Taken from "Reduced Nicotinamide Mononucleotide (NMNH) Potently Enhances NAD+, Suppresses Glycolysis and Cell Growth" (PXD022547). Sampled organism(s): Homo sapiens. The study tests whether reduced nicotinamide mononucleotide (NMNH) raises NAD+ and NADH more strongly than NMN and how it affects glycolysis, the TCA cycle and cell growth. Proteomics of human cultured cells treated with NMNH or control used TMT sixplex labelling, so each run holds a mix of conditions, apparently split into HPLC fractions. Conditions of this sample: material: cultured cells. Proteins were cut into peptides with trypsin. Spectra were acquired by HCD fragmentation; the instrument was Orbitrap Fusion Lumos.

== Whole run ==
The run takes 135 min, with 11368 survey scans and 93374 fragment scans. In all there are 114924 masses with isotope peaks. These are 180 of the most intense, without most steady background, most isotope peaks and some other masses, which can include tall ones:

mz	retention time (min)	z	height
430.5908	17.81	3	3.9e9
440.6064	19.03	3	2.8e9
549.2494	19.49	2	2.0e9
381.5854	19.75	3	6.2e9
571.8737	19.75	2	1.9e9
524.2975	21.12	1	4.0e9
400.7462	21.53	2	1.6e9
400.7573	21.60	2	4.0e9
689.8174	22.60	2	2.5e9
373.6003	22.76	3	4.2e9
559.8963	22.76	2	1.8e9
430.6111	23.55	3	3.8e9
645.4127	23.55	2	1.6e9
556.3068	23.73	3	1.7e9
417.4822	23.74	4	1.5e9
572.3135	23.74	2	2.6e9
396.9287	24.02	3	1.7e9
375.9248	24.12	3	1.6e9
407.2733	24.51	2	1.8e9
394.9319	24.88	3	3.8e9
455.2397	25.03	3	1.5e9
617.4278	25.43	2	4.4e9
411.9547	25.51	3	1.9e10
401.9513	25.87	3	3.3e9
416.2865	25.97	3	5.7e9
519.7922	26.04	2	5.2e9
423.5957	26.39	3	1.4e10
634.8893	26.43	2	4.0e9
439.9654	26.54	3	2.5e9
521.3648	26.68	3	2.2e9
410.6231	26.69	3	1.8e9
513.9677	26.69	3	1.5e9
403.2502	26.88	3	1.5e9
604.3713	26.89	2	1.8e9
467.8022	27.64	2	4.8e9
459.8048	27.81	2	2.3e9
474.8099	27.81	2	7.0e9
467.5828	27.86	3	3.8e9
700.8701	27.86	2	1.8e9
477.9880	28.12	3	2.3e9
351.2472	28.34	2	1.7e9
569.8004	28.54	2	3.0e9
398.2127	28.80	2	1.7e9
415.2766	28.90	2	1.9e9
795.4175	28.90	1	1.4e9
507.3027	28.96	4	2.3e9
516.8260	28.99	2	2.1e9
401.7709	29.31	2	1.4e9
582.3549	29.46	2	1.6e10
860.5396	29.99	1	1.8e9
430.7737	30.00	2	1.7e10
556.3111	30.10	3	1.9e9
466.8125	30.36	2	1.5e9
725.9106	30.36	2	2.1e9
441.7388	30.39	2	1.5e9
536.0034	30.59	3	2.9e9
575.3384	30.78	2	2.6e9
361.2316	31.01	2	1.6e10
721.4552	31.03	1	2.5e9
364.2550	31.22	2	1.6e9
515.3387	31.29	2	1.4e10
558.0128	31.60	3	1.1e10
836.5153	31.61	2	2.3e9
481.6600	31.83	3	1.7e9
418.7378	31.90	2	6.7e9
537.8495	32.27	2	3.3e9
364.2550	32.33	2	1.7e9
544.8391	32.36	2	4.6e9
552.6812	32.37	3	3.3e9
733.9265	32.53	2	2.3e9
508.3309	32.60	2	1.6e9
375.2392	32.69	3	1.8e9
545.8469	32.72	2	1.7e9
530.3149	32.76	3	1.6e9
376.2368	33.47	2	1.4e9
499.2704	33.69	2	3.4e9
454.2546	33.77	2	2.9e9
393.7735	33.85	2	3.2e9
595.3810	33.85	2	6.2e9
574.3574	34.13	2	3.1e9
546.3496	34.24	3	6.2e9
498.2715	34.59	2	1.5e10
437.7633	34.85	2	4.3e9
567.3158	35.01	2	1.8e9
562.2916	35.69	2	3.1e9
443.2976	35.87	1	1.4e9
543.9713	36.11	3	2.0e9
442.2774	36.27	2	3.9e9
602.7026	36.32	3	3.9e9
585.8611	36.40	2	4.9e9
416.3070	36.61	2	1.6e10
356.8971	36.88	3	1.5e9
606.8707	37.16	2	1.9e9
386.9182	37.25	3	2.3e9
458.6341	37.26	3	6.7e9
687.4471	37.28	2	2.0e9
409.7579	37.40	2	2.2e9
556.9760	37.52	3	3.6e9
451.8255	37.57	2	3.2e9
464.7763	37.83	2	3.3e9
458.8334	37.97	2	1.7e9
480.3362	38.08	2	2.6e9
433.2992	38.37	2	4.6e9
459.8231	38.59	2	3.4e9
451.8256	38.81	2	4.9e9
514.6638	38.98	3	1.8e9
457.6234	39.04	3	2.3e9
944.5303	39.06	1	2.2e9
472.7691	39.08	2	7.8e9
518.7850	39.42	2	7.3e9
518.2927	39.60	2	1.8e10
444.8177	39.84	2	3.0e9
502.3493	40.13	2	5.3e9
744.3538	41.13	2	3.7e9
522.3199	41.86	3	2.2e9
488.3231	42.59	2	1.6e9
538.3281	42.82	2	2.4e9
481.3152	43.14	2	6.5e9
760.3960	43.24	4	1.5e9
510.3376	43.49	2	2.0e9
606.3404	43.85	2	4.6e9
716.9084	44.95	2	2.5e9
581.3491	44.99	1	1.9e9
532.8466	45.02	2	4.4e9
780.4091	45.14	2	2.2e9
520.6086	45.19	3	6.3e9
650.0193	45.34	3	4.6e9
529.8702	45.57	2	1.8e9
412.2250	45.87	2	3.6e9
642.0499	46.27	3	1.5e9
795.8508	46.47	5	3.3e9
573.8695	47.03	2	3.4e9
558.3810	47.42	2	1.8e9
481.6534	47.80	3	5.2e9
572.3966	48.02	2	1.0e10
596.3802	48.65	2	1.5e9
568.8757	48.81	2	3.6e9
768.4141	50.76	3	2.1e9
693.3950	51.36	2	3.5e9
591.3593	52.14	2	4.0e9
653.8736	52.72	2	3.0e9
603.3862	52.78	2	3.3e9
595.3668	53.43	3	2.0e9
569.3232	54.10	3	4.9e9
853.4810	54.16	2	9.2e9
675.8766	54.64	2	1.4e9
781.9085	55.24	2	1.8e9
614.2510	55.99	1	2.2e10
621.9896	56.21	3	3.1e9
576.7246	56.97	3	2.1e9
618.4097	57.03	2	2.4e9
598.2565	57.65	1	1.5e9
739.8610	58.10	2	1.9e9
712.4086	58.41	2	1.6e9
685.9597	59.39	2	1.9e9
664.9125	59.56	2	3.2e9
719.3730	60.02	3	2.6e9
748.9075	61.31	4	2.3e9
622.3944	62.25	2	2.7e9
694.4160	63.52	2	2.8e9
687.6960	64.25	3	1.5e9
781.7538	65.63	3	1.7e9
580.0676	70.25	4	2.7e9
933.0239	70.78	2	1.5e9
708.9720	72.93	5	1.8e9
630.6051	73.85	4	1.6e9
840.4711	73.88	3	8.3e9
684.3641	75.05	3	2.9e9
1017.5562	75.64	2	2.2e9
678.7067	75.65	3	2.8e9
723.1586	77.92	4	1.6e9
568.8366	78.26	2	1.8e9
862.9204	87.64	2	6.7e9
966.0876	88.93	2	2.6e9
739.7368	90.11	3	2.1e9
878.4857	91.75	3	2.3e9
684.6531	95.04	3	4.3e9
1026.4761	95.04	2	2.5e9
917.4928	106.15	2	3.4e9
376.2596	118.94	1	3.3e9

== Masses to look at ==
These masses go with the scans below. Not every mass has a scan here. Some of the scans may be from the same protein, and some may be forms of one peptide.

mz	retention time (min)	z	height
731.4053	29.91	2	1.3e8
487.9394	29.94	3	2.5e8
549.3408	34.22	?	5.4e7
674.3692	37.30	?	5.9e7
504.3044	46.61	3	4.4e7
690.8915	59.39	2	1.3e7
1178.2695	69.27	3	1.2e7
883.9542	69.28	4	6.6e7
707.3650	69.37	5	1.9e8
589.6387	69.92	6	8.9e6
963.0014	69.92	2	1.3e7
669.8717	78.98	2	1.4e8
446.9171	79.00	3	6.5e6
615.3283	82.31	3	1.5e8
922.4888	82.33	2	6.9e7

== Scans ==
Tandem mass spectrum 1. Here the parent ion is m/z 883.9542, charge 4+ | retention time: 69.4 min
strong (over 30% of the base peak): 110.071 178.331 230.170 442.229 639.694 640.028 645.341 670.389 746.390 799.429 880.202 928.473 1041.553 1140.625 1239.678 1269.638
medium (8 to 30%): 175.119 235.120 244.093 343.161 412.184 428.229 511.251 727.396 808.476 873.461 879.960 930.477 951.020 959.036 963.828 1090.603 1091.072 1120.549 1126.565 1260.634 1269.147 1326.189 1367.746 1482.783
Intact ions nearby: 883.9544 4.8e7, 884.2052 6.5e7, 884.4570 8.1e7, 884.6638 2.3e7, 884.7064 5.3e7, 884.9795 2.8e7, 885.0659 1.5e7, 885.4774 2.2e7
Marked peaks: 110.071 imm. H | 175.119 y1 | 230.170 tag ion | 244.093 internal AGD | 442.229 b7++ | 639.694 y13+++ | 640.028 y13+++ isotope | 645.341 b5 | 746.390 b6 | 959.036 y13++ | 1260.634 y19-NH3++ | 1269.147 y19++ | 1269.638 y19++ isotope
Likeliest peptide: [TMT6plex]-ATAGDTHLGGEDFDNRLVNHFVEEFK[TMT6plex]R, probability 0.90
From: Heat shock 70 kDa protein 1A (HSPA1A, P0DMV8)

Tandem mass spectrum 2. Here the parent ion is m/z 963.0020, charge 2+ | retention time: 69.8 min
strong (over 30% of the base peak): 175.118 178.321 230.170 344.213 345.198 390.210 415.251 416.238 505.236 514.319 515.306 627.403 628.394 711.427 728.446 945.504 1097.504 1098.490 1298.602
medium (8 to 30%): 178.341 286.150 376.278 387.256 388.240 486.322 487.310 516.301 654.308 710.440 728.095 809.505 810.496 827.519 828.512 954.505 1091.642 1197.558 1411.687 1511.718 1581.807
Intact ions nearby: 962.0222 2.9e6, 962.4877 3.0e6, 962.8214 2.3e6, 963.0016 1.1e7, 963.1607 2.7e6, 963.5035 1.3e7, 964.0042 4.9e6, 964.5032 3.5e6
Marked peaks: 175.118 y1 | 230.170 tag ion | 286.150 y2-NH3 | 344.213 b1 | 387.256 a2 | 390.210 y3 | 415.251 b2 | 486.322 a3 | 505.236 y4 | 514.319 b3 | 627.403 b4 | 710.440 b5-H2O | 711.427 b5-NH3 | 728.446 b5 | 809.505 b6-H2O | 810.496 b6-NH3 | 827.519 b6 | 1098.490 y9 | 1197.558 y10 | 1298.602 y11 | 1411.687 y12
Likeliest peptide: [TMT6plex]-NAVITVPAYFN[Deamidated]DSQR, probability 0.98
From: Heat shock 70 kDa protein 1A (HSPA1A, P0DMV8) (or a close relative)

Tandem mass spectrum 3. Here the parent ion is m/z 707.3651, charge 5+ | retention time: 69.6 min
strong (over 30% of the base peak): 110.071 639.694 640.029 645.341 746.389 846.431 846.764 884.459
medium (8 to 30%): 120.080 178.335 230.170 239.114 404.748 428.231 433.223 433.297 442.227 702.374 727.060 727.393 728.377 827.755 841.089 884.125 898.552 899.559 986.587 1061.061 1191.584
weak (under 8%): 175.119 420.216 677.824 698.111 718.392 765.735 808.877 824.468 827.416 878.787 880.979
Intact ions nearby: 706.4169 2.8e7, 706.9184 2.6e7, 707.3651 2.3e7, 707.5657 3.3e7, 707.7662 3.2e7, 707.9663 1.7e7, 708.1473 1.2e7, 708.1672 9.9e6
Same neutral mass as scan 1, in a different charge state and at about the same time. Shared peaks include that scan's b5, b6, b7++, y1 and y13+++.
Marked peaks: 110.071 imm. H | 120.080 imm. F | 175.119 y1 | 230.170 tag ion | 239.114 internal TH | 404.748 y4++ | 433.223 b7-H2O++ | 442.227 b7++ | 639.694 y13+++ | 640.029 y13+++ isotope | 645.341 b5 | 677.824 b12++ | 718.392 a6 | 727.060 y15+++ | 727.393 y15+++ isotope | 728.377 b6-H2O | 746.389 b6 | 808.877 b14++ | 827.416 y18+++ | 827.755 y18+++ isotope | 846.431 y19+++ | 846.764 y19+++ isotope | 884.125 y20+++
Likeliest peptide: [TMT6plex]-ATAGDTHLGGEDFDNRLVNHFVEEFK[TMT6plex]R, probability 0.90
From: Heat shock 70 kDa protein 1A (HSPA1A, P0DMV8)

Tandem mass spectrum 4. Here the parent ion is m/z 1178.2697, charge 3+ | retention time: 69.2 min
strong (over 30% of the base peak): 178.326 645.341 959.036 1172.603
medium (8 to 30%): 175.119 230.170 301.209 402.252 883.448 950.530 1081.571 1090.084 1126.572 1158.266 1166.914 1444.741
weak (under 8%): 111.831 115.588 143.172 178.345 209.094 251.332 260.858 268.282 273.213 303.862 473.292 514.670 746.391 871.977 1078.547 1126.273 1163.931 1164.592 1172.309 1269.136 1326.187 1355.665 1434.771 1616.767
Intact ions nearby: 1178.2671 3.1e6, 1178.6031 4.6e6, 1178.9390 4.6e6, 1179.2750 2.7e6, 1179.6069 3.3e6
The same neutral mass as scan 1, at another charge and at about the same time. The peaks in common include that scan's b5, b6, y1, y13++ and y19++.
Marked peaks: 175.119 y1 | 230.170 tag ion | 273.213 a1 | 301.209 b1 | 402.252 b2 | 473.292 b3 | 645.341 b5 | 746.391 b6 | 883.448 b7 | 950.530 y13-NH3++ | 959.036 y13++ | 1081.571 y15-NH3++ | 1090.084 y15++ | 1172.603 precursor-NH3+++ | 1269.136 y19++ | 1434.771 y9 | 1444.741 y22++
Likeliest peptide: [TMT6plex]-ATAGDTHLGGEDFDNRLVNHFVEEFK[TMT6plex]R, probability 0.90
From: Heat shock 70 kDa protein 1A (HSPA1A, P0DMV8)

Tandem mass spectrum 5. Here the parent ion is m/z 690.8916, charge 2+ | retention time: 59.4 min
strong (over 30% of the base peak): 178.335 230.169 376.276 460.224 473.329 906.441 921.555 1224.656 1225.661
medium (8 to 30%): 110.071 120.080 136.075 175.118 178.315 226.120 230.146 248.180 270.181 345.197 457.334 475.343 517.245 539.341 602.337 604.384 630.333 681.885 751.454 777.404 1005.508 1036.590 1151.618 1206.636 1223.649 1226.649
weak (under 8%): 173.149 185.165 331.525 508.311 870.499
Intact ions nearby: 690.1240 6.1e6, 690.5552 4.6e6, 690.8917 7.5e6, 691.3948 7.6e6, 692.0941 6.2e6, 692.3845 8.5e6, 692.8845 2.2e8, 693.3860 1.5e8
Marked peaks: 120.080 imm. F | 230.169 tag ion | 345.197 b1 | 376.276 y1 | 457.334 y2-H2O | 460.224 b2 | 475.343 y2 | 517.245 b3 | 602.337 a4 | 604.384 y3 | 630.333 b4 | 681.885 precursor-H2O++ | 751.454 y4 | 777.404 b5 | 906.441 b6 | 921.555 y6 | 1005.508 b7 | 1036.590 y7
Likeliest peptide: [TMT6plex]-DDGIFEVK[TMT6plex], probability 0.99
From: Heat shock 70 kDa protein 1A (HSPA1A, P0DMV8) (or a close relative)

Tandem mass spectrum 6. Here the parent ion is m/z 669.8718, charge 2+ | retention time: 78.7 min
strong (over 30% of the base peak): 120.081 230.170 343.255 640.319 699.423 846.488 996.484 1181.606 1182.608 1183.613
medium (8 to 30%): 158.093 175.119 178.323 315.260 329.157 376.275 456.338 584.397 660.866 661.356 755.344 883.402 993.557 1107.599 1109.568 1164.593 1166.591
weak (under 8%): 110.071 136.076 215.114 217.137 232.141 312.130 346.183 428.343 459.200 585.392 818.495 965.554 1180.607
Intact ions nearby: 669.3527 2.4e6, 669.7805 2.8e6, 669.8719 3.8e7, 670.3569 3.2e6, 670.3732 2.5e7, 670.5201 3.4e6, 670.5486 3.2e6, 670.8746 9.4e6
Marked peaks: 120.081 imm. F | 158.093 y1-NH3 | 175.119 y1 | 215.114 y2-NH3 | 230.170 tag ion | 232.141 y2 | 315.260 a1 | 329.157 y3-NH3 | 343.255 b1 | 346.183 y3 | 428.343 a2 | 456.338 b2 | 584.397 b3 | 640.319 y5 | 660.866 precursor-H2O++ | 661.356 precursor-NH3++ | 699.423 b4 | 755.344 y6 | 818.495 a5 | 846.488 b5 | 883.402 y7 | 993.557 b6 | 996.484 y8 | 1107.599 b7
Likeliest peptide: [TMT6plex]-LLQDFFNGR, probability 0.99
From: Heat shock 70 kDa protein 1A (HSPA1A, P0DMV8)

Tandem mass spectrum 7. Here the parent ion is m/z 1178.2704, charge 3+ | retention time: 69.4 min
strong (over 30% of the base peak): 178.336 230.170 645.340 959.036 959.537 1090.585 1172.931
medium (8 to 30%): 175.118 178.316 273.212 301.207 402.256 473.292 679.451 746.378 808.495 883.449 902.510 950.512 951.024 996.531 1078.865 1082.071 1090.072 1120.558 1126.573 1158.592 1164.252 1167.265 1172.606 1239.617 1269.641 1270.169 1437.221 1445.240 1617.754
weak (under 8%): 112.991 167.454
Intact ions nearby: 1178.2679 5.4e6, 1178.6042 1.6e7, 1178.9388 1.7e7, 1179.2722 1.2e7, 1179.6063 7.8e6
The same neutral mass as scan 3, at another charge and at about the same time. Shared peaks include scan 3's b5, b6 and y1.
Marked peaks: 175.118 y1 | 230.170 tag ion | 273.212 a1 | 301.207 b1 | 402.256 b2 | 473.292 b3 | 645.340 b5 | 679.451 y3 | 746.378 b6 | 808.495 y4 | 883.449 b7 | 950.512 y13-NH3++ | 959.036 y13++ | 959.537 y13++ isotope | 996.531 b8 | 1090.072 y15++ | 1172.606 precursor-NH3+++ | 1172.931 precursor-NH3+++ isotope | 1239.617 b11
Likeliest peptide: [TMT6plex]-ATAGDTHLGGEDFDNRLVNHFVEEFK[TMT6plex]R, probability 0.99
From: Heat shock 70 kDa protein 1A (HSPA1A, P0DMV8)

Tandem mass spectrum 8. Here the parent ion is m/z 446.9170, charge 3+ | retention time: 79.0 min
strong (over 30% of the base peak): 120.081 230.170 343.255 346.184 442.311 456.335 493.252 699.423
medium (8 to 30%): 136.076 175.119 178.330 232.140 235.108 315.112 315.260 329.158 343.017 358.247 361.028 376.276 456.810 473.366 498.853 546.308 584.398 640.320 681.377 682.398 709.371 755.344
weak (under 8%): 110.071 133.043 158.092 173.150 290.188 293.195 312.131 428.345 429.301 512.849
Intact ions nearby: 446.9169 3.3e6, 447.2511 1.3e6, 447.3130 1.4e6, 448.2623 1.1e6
Same neutral mass as scan 6, in a different charge state and at about the same time. Shared peaks include that scan's b2, b3, b4, y1, y2, y3, y5 and y6.
Marked peaks: 120.081 imm. F | 158.092 y1-NH3 | 175.119 y1 | 230.170 tag ion | 232.140 y2 | 315.260 a1 | 329.158 y3-NH3 | 343.255 b1 | 346.184 y3 | 428.345 a2 | 456.335 b2 | 493.252 y4 | 584.398 b3 | 640.320 y5 | 682.398 b4-NH3 | 699.423 b4 | 755.344 y6
Likeliest peptide: [TMT6plex]-LLQDFFNGR, probability 0.99
From: Heat shock 70 kDa protein 1A (HSPA1A, P0DMV8)

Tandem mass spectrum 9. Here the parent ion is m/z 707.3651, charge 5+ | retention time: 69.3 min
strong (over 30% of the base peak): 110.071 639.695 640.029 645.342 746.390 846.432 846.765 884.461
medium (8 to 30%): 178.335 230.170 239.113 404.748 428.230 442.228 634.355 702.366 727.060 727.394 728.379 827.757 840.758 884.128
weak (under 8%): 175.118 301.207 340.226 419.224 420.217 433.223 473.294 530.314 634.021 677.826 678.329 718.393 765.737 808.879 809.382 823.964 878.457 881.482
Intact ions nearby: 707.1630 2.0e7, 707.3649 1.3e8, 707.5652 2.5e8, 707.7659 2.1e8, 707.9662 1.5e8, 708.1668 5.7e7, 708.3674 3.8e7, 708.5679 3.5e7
The same precursor as scan 3 and at about the same time. Shared peaks include that scan's b12++, b14++, y1, y4++, y13+++, y15+++, y19+++ and y20+++.
Marked peaks: 110.071 imm. H | 175.118 y1 | 230.170 tag ion | 239.113 internal TH | 301.207 b1 | 340.226 y3++ | 404.748 y4++ | 433.223 b7-H2O++ | 442.228 b7++ | 473.294 b3 | 530.314 b4 | 639.695 y13+++ | 640.029 y13+++ isotope | 645.342 b5 | 677.826 b12++ | 678.329 b12++ isotope | 718.393 a6 | 727.060 y15+++ | 727.394 y15+++ isotope | 728.379 b6-H2O | 746.390 b6 | 808.879 b14++ | 809.382 b14++ isotope | 823.964 y11++ | 846.432 y19+++ | 846.765 y19+++ isotope | 884.128 y20+++
Likeliest peptide: [TMT6plex]-ATAGDTHLGGEDFDNRLVNHFVEEFK[TMT6plex]R, probability 0.99
From: Heat shock 70 kDa protein 1A (HSPA1A, P0DMV8)

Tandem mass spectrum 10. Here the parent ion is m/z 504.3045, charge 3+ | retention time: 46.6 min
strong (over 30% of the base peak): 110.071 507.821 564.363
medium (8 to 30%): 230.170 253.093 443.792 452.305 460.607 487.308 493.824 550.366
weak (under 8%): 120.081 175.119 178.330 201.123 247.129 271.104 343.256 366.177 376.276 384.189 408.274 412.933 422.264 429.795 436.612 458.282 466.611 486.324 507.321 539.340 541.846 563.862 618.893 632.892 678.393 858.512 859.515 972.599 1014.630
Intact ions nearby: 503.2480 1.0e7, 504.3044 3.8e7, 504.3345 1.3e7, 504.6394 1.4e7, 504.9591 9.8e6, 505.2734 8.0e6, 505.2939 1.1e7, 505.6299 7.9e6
Marked peaks: 110.071 imm. H | 230.170 tag ion | 247.129 y2 | 253.093 internal HD | 343.256 b1 | 366.177 y3-H2O | 384.189 y3 | 408.274 b3++ | 443.792 b4++ | 458.282 b2 | 507.821 b5++ | 564.363 b6++ | 632.892 b7++ | 1014.630 b5
Likeliest peptide: [TMT6plex]-LDK[TMT6plex]AQIHDL, probability 0.99
From: Heat shock 70 kDa protein 1A (HSPA1A, P0DMV8)

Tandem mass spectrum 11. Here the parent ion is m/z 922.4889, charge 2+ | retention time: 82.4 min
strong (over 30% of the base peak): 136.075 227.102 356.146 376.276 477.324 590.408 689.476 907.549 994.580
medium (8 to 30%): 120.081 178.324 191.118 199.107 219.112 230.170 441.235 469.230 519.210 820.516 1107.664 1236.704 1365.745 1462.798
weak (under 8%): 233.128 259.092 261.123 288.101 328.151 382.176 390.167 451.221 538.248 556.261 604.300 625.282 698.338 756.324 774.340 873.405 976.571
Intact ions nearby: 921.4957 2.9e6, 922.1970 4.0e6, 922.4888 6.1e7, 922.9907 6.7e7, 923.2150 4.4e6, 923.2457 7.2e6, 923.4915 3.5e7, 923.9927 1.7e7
Marked peaks: 120.081 imm. F | 136.075 imm. Y | 191.118 a2 | 199.107 internal PE-CO | 219.112 b2 | 227.102 internal PE | 230.170 tag ion | 233.128 internal YP-CO | 259.092 internal EE | 261.123 internal YP | 356.146 internal PEE | 376.276 y1 | 382.176 b3 | 390.167 internal YPE | 469.230 internal PEEI | 477.324 y2 | 519.210 internal YPEE | 556.261 internal PEEIS | 590.408 y3 | 689.476 y4 | 820.516 y5 | 907.549 y6 | 976.571 y7-H2O | 994.580 y7 | 1107.664 y8 | 1236.704 y9 | 1365.745 y10 | 1462.798 y11
Likeliest peptide: AFYPEEISSMVLTK[TMT6plex], probability 0.99
From: Heat shock 70 kDa protein 1A (HSPA1A, P0DMV8) (or a close relative)

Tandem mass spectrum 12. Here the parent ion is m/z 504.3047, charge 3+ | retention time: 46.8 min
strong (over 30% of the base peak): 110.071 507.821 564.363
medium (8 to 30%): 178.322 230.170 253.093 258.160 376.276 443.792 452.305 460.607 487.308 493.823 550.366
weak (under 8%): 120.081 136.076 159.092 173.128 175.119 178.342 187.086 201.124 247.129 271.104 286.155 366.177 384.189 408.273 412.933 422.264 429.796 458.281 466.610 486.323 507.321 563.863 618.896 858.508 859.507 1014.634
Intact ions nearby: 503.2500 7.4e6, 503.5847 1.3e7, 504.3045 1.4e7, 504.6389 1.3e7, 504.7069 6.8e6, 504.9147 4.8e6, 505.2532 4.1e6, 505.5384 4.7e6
Same precursor as scan 10 and at about the same time. Shared peaks include scan 10's b2, b3++, b4++, b5, b5++, b6++, y2 and y3.
Marked peaks: 110.071 imm. H | 230.170 tag ion | 247.129 y2 | 253.093 internal HD | 366.177 y3-H2O | 384.189 y3 | 408.273 b3++ | 443.792 b4++ | 458.281 b2 | 507.821 b5++ | 564.363 b6++ | 1014.634 b5
Likeliest peptide: [TMT6plex]-LDK[TMT6plex]AQIHDL, probability 0.99
From: Heat shock 70 kDa protein 1A (HSPA1A, P0DMV8)

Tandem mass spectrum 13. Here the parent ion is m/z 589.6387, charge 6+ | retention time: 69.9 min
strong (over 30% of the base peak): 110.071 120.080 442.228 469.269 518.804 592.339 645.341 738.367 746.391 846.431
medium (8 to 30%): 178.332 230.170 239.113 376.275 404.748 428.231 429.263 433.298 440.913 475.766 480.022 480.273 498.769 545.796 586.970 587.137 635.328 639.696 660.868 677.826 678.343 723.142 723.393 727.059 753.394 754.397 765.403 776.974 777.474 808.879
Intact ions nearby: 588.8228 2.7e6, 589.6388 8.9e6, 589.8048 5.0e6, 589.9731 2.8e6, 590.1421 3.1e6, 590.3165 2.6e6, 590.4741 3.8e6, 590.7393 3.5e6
The same neutral mass as scan 3, at another charge and at about the same time. Shared peaks include that scan's b6, b7++, b12++, b14++, y4++, y13+++, y15+++ and y19+++.
Marked peaks: 110.071 imm. H | 120.080 imm. F | 230.170 tag ion | 239.113 internal TH | 404.748 y4++ | 440.913 y8+++ | 442.228 b7++ | 469.269 y5++ | 498.769 b8++ | 518.804 y6++ | 592.339 y7++ | 639.696 y13+++ | 645.341 b5 | 660.868 y8++ | 677.826 b12++ | 727.059 y15+++ | 738.367 b19+++ | 746.391 b6 | 765.403 y16+++ | 808.879 b14++ | 846.431 y19+++
Likeliest peptide: [TMT6plex]-ATAGDTHLGGEDFDNRLVNHFVEEFK[TMT6plex]R, probability 0.90
From: Heat shock 70 kDa protein 1A (HSPA1A, P0DMV8)

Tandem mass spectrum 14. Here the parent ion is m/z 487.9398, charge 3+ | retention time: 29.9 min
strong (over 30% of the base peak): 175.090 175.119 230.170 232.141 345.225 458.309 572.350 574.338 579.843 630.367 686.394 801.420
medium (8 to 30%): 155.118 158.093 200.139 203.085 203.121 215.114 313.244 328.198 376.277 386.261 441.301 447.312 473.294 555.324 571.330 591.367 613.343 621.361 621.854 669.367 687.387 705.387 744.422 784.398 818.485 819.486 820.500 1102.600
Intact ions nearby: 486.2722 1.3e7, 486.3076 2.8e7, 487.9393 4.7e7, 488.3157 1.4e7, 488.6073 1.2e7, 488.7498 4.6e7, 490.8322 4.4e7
Marked peaks: 158.093 y1-NH3 | 175.090 a2 | 175.119 y1 | 203.085 b2 | 215.114 y2-NH3 | 230.170 tag ion | 232.141 y2 | 328.198 y3-NH3 | 345.225 y3 | 458.309 y4 | 473.294 internal K[TMT6plex]D | 555.324 y5-NH3 | 571.330 y8-NH3++ | 572.350 y5 | 574.338 internal TK[TMT6plex]D | 579.843 y8++ | 621.361 y9-H2O++ | 621.854 y9-NH3++ | 630.367 y9++ | 669.367 y6-NH3 | 686.394 y6 | 784.398 y7-NH3 | 801.420 y7
Likeliest peptide: AMTK[TMT6plex]DNNLLGR, probability 0.99
From: Heat shock 70 kDa protein 1A (HSPA1A, P0DMV8) (or a close relative)

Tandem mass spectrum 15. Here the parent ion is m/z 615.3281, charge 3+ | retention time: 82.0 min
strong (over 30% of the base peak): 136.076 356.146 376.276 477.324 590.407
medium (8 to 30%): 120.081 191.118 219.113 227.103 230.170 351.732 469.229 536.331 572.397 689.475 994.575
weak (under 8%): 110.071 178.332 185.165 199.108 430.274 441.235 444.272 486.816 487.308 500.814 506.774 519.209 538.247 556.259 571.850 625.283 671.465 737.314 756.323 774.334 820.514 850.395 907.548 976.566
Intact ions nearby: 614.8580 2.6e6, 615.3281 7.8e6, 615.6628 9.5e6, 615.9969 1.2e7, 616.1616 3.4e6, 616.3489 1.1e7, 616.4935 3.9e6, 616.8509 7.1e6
The same neutral mass as scan 11, in a different charge state and at about the same time. The peaks in common include that scan's b2, y1, y2, y3, y4, y5, y6 and y7.
Marked peaks: 120.081 imm. F | 136.076 imm. Y | 191.118 a2 | 199.108 internal PE-CO | 219.113 b2 | 227.103 internal PE | 230.170 tag ion | 356.146 internal PEE | 376.276 y1 | 469.229 internal PEEI | 477.324 y2 | 519.209 internal YPEE | 556.259 internal PEEIS | 572.397 y3-H2O | 590.407 y3 | 671.465 y4-H2O | 689.475 y4 | 737.314 b6 | 820.514 y5 | 850.395 b7 | 907.548 y6 | 976.566 y7-H2O | 994.575 y7
Likeliest peptide: AFYPEEISSMVLTK[TMT6plex], probability 0.99
From: Heat shock 70 kDa protein 1A (HSPA1A, P0DMV8) (or a close relative)

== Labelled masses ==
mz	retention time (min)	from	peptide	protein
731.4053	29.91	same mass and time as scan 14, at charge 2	AMTK[TMT6plex]DNNLLGR	HSPA1A (or a close relative)
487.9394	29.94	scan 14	AMTK[TMT6plex]DNNLLGR	HSPA1A (or a close relative)
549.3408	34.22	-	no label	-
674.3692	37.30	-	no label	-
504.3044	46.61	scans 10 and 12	[TMT6plex]-LDK[TMT6plex]AQIHDL	HSPA1A
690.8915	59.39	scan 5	[TMT6plex]-DDGIFEVK[TMT6plex]	HSPA1A (or a close relative)
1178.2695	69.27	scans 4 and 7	[TMT6plex]-ATAGDTHLGGEDFDNRLVNHFVEEFK[TMT6plex]R	HSPA1A
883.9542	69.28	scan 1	[TMT6plex]-ATAGDTHLGGEDFDNRLVNHFVEEFK[TMT6plex]R	HSPA1A
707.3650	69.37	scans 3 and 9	[TMT6plex]-ATAGDTHLGGEDFDNRLVNHFVEEFK[TMT6plex]R	HSPA1A
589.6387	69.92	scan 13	[TMT6plex]-ATAGDTHLGGEDFDNRLVNHFVEEFK[TMT6plex]R	HSPA1A
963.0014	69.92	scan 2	[TMT6plex]-NAVITVPAYFN[Deamidated]DSQR	HSPA1A (or a close relative)
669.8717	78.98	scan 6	[TMT6plex]-LLQDFFNGR	HSPA1A
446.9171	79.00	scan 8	[TMT6plex]-LLQDFFNGR	HSPA1A
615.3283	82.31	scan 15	AFYPEEISSMVLTK[TMT6plex]	HSPA1A (or a close relative)
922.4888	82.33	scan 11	AFYPEEISSMVLTK[TMT6plex]	HSPA1A (or a close relative)

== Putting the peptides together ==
- Scans 1, 2, 3, 4, 5, 6, 7, 8, 9, 10, 11, 12, 13, 14 and 15: 7 peptides of Heat shock 70 kDa protein 1A (HSPA1A, P0DMV8). These scans cover residues 113-126, 141-155, 213-247, 326-334, 349-357 and 448-458 of its 641 residues. 4 of the peptides could also come from a close relative.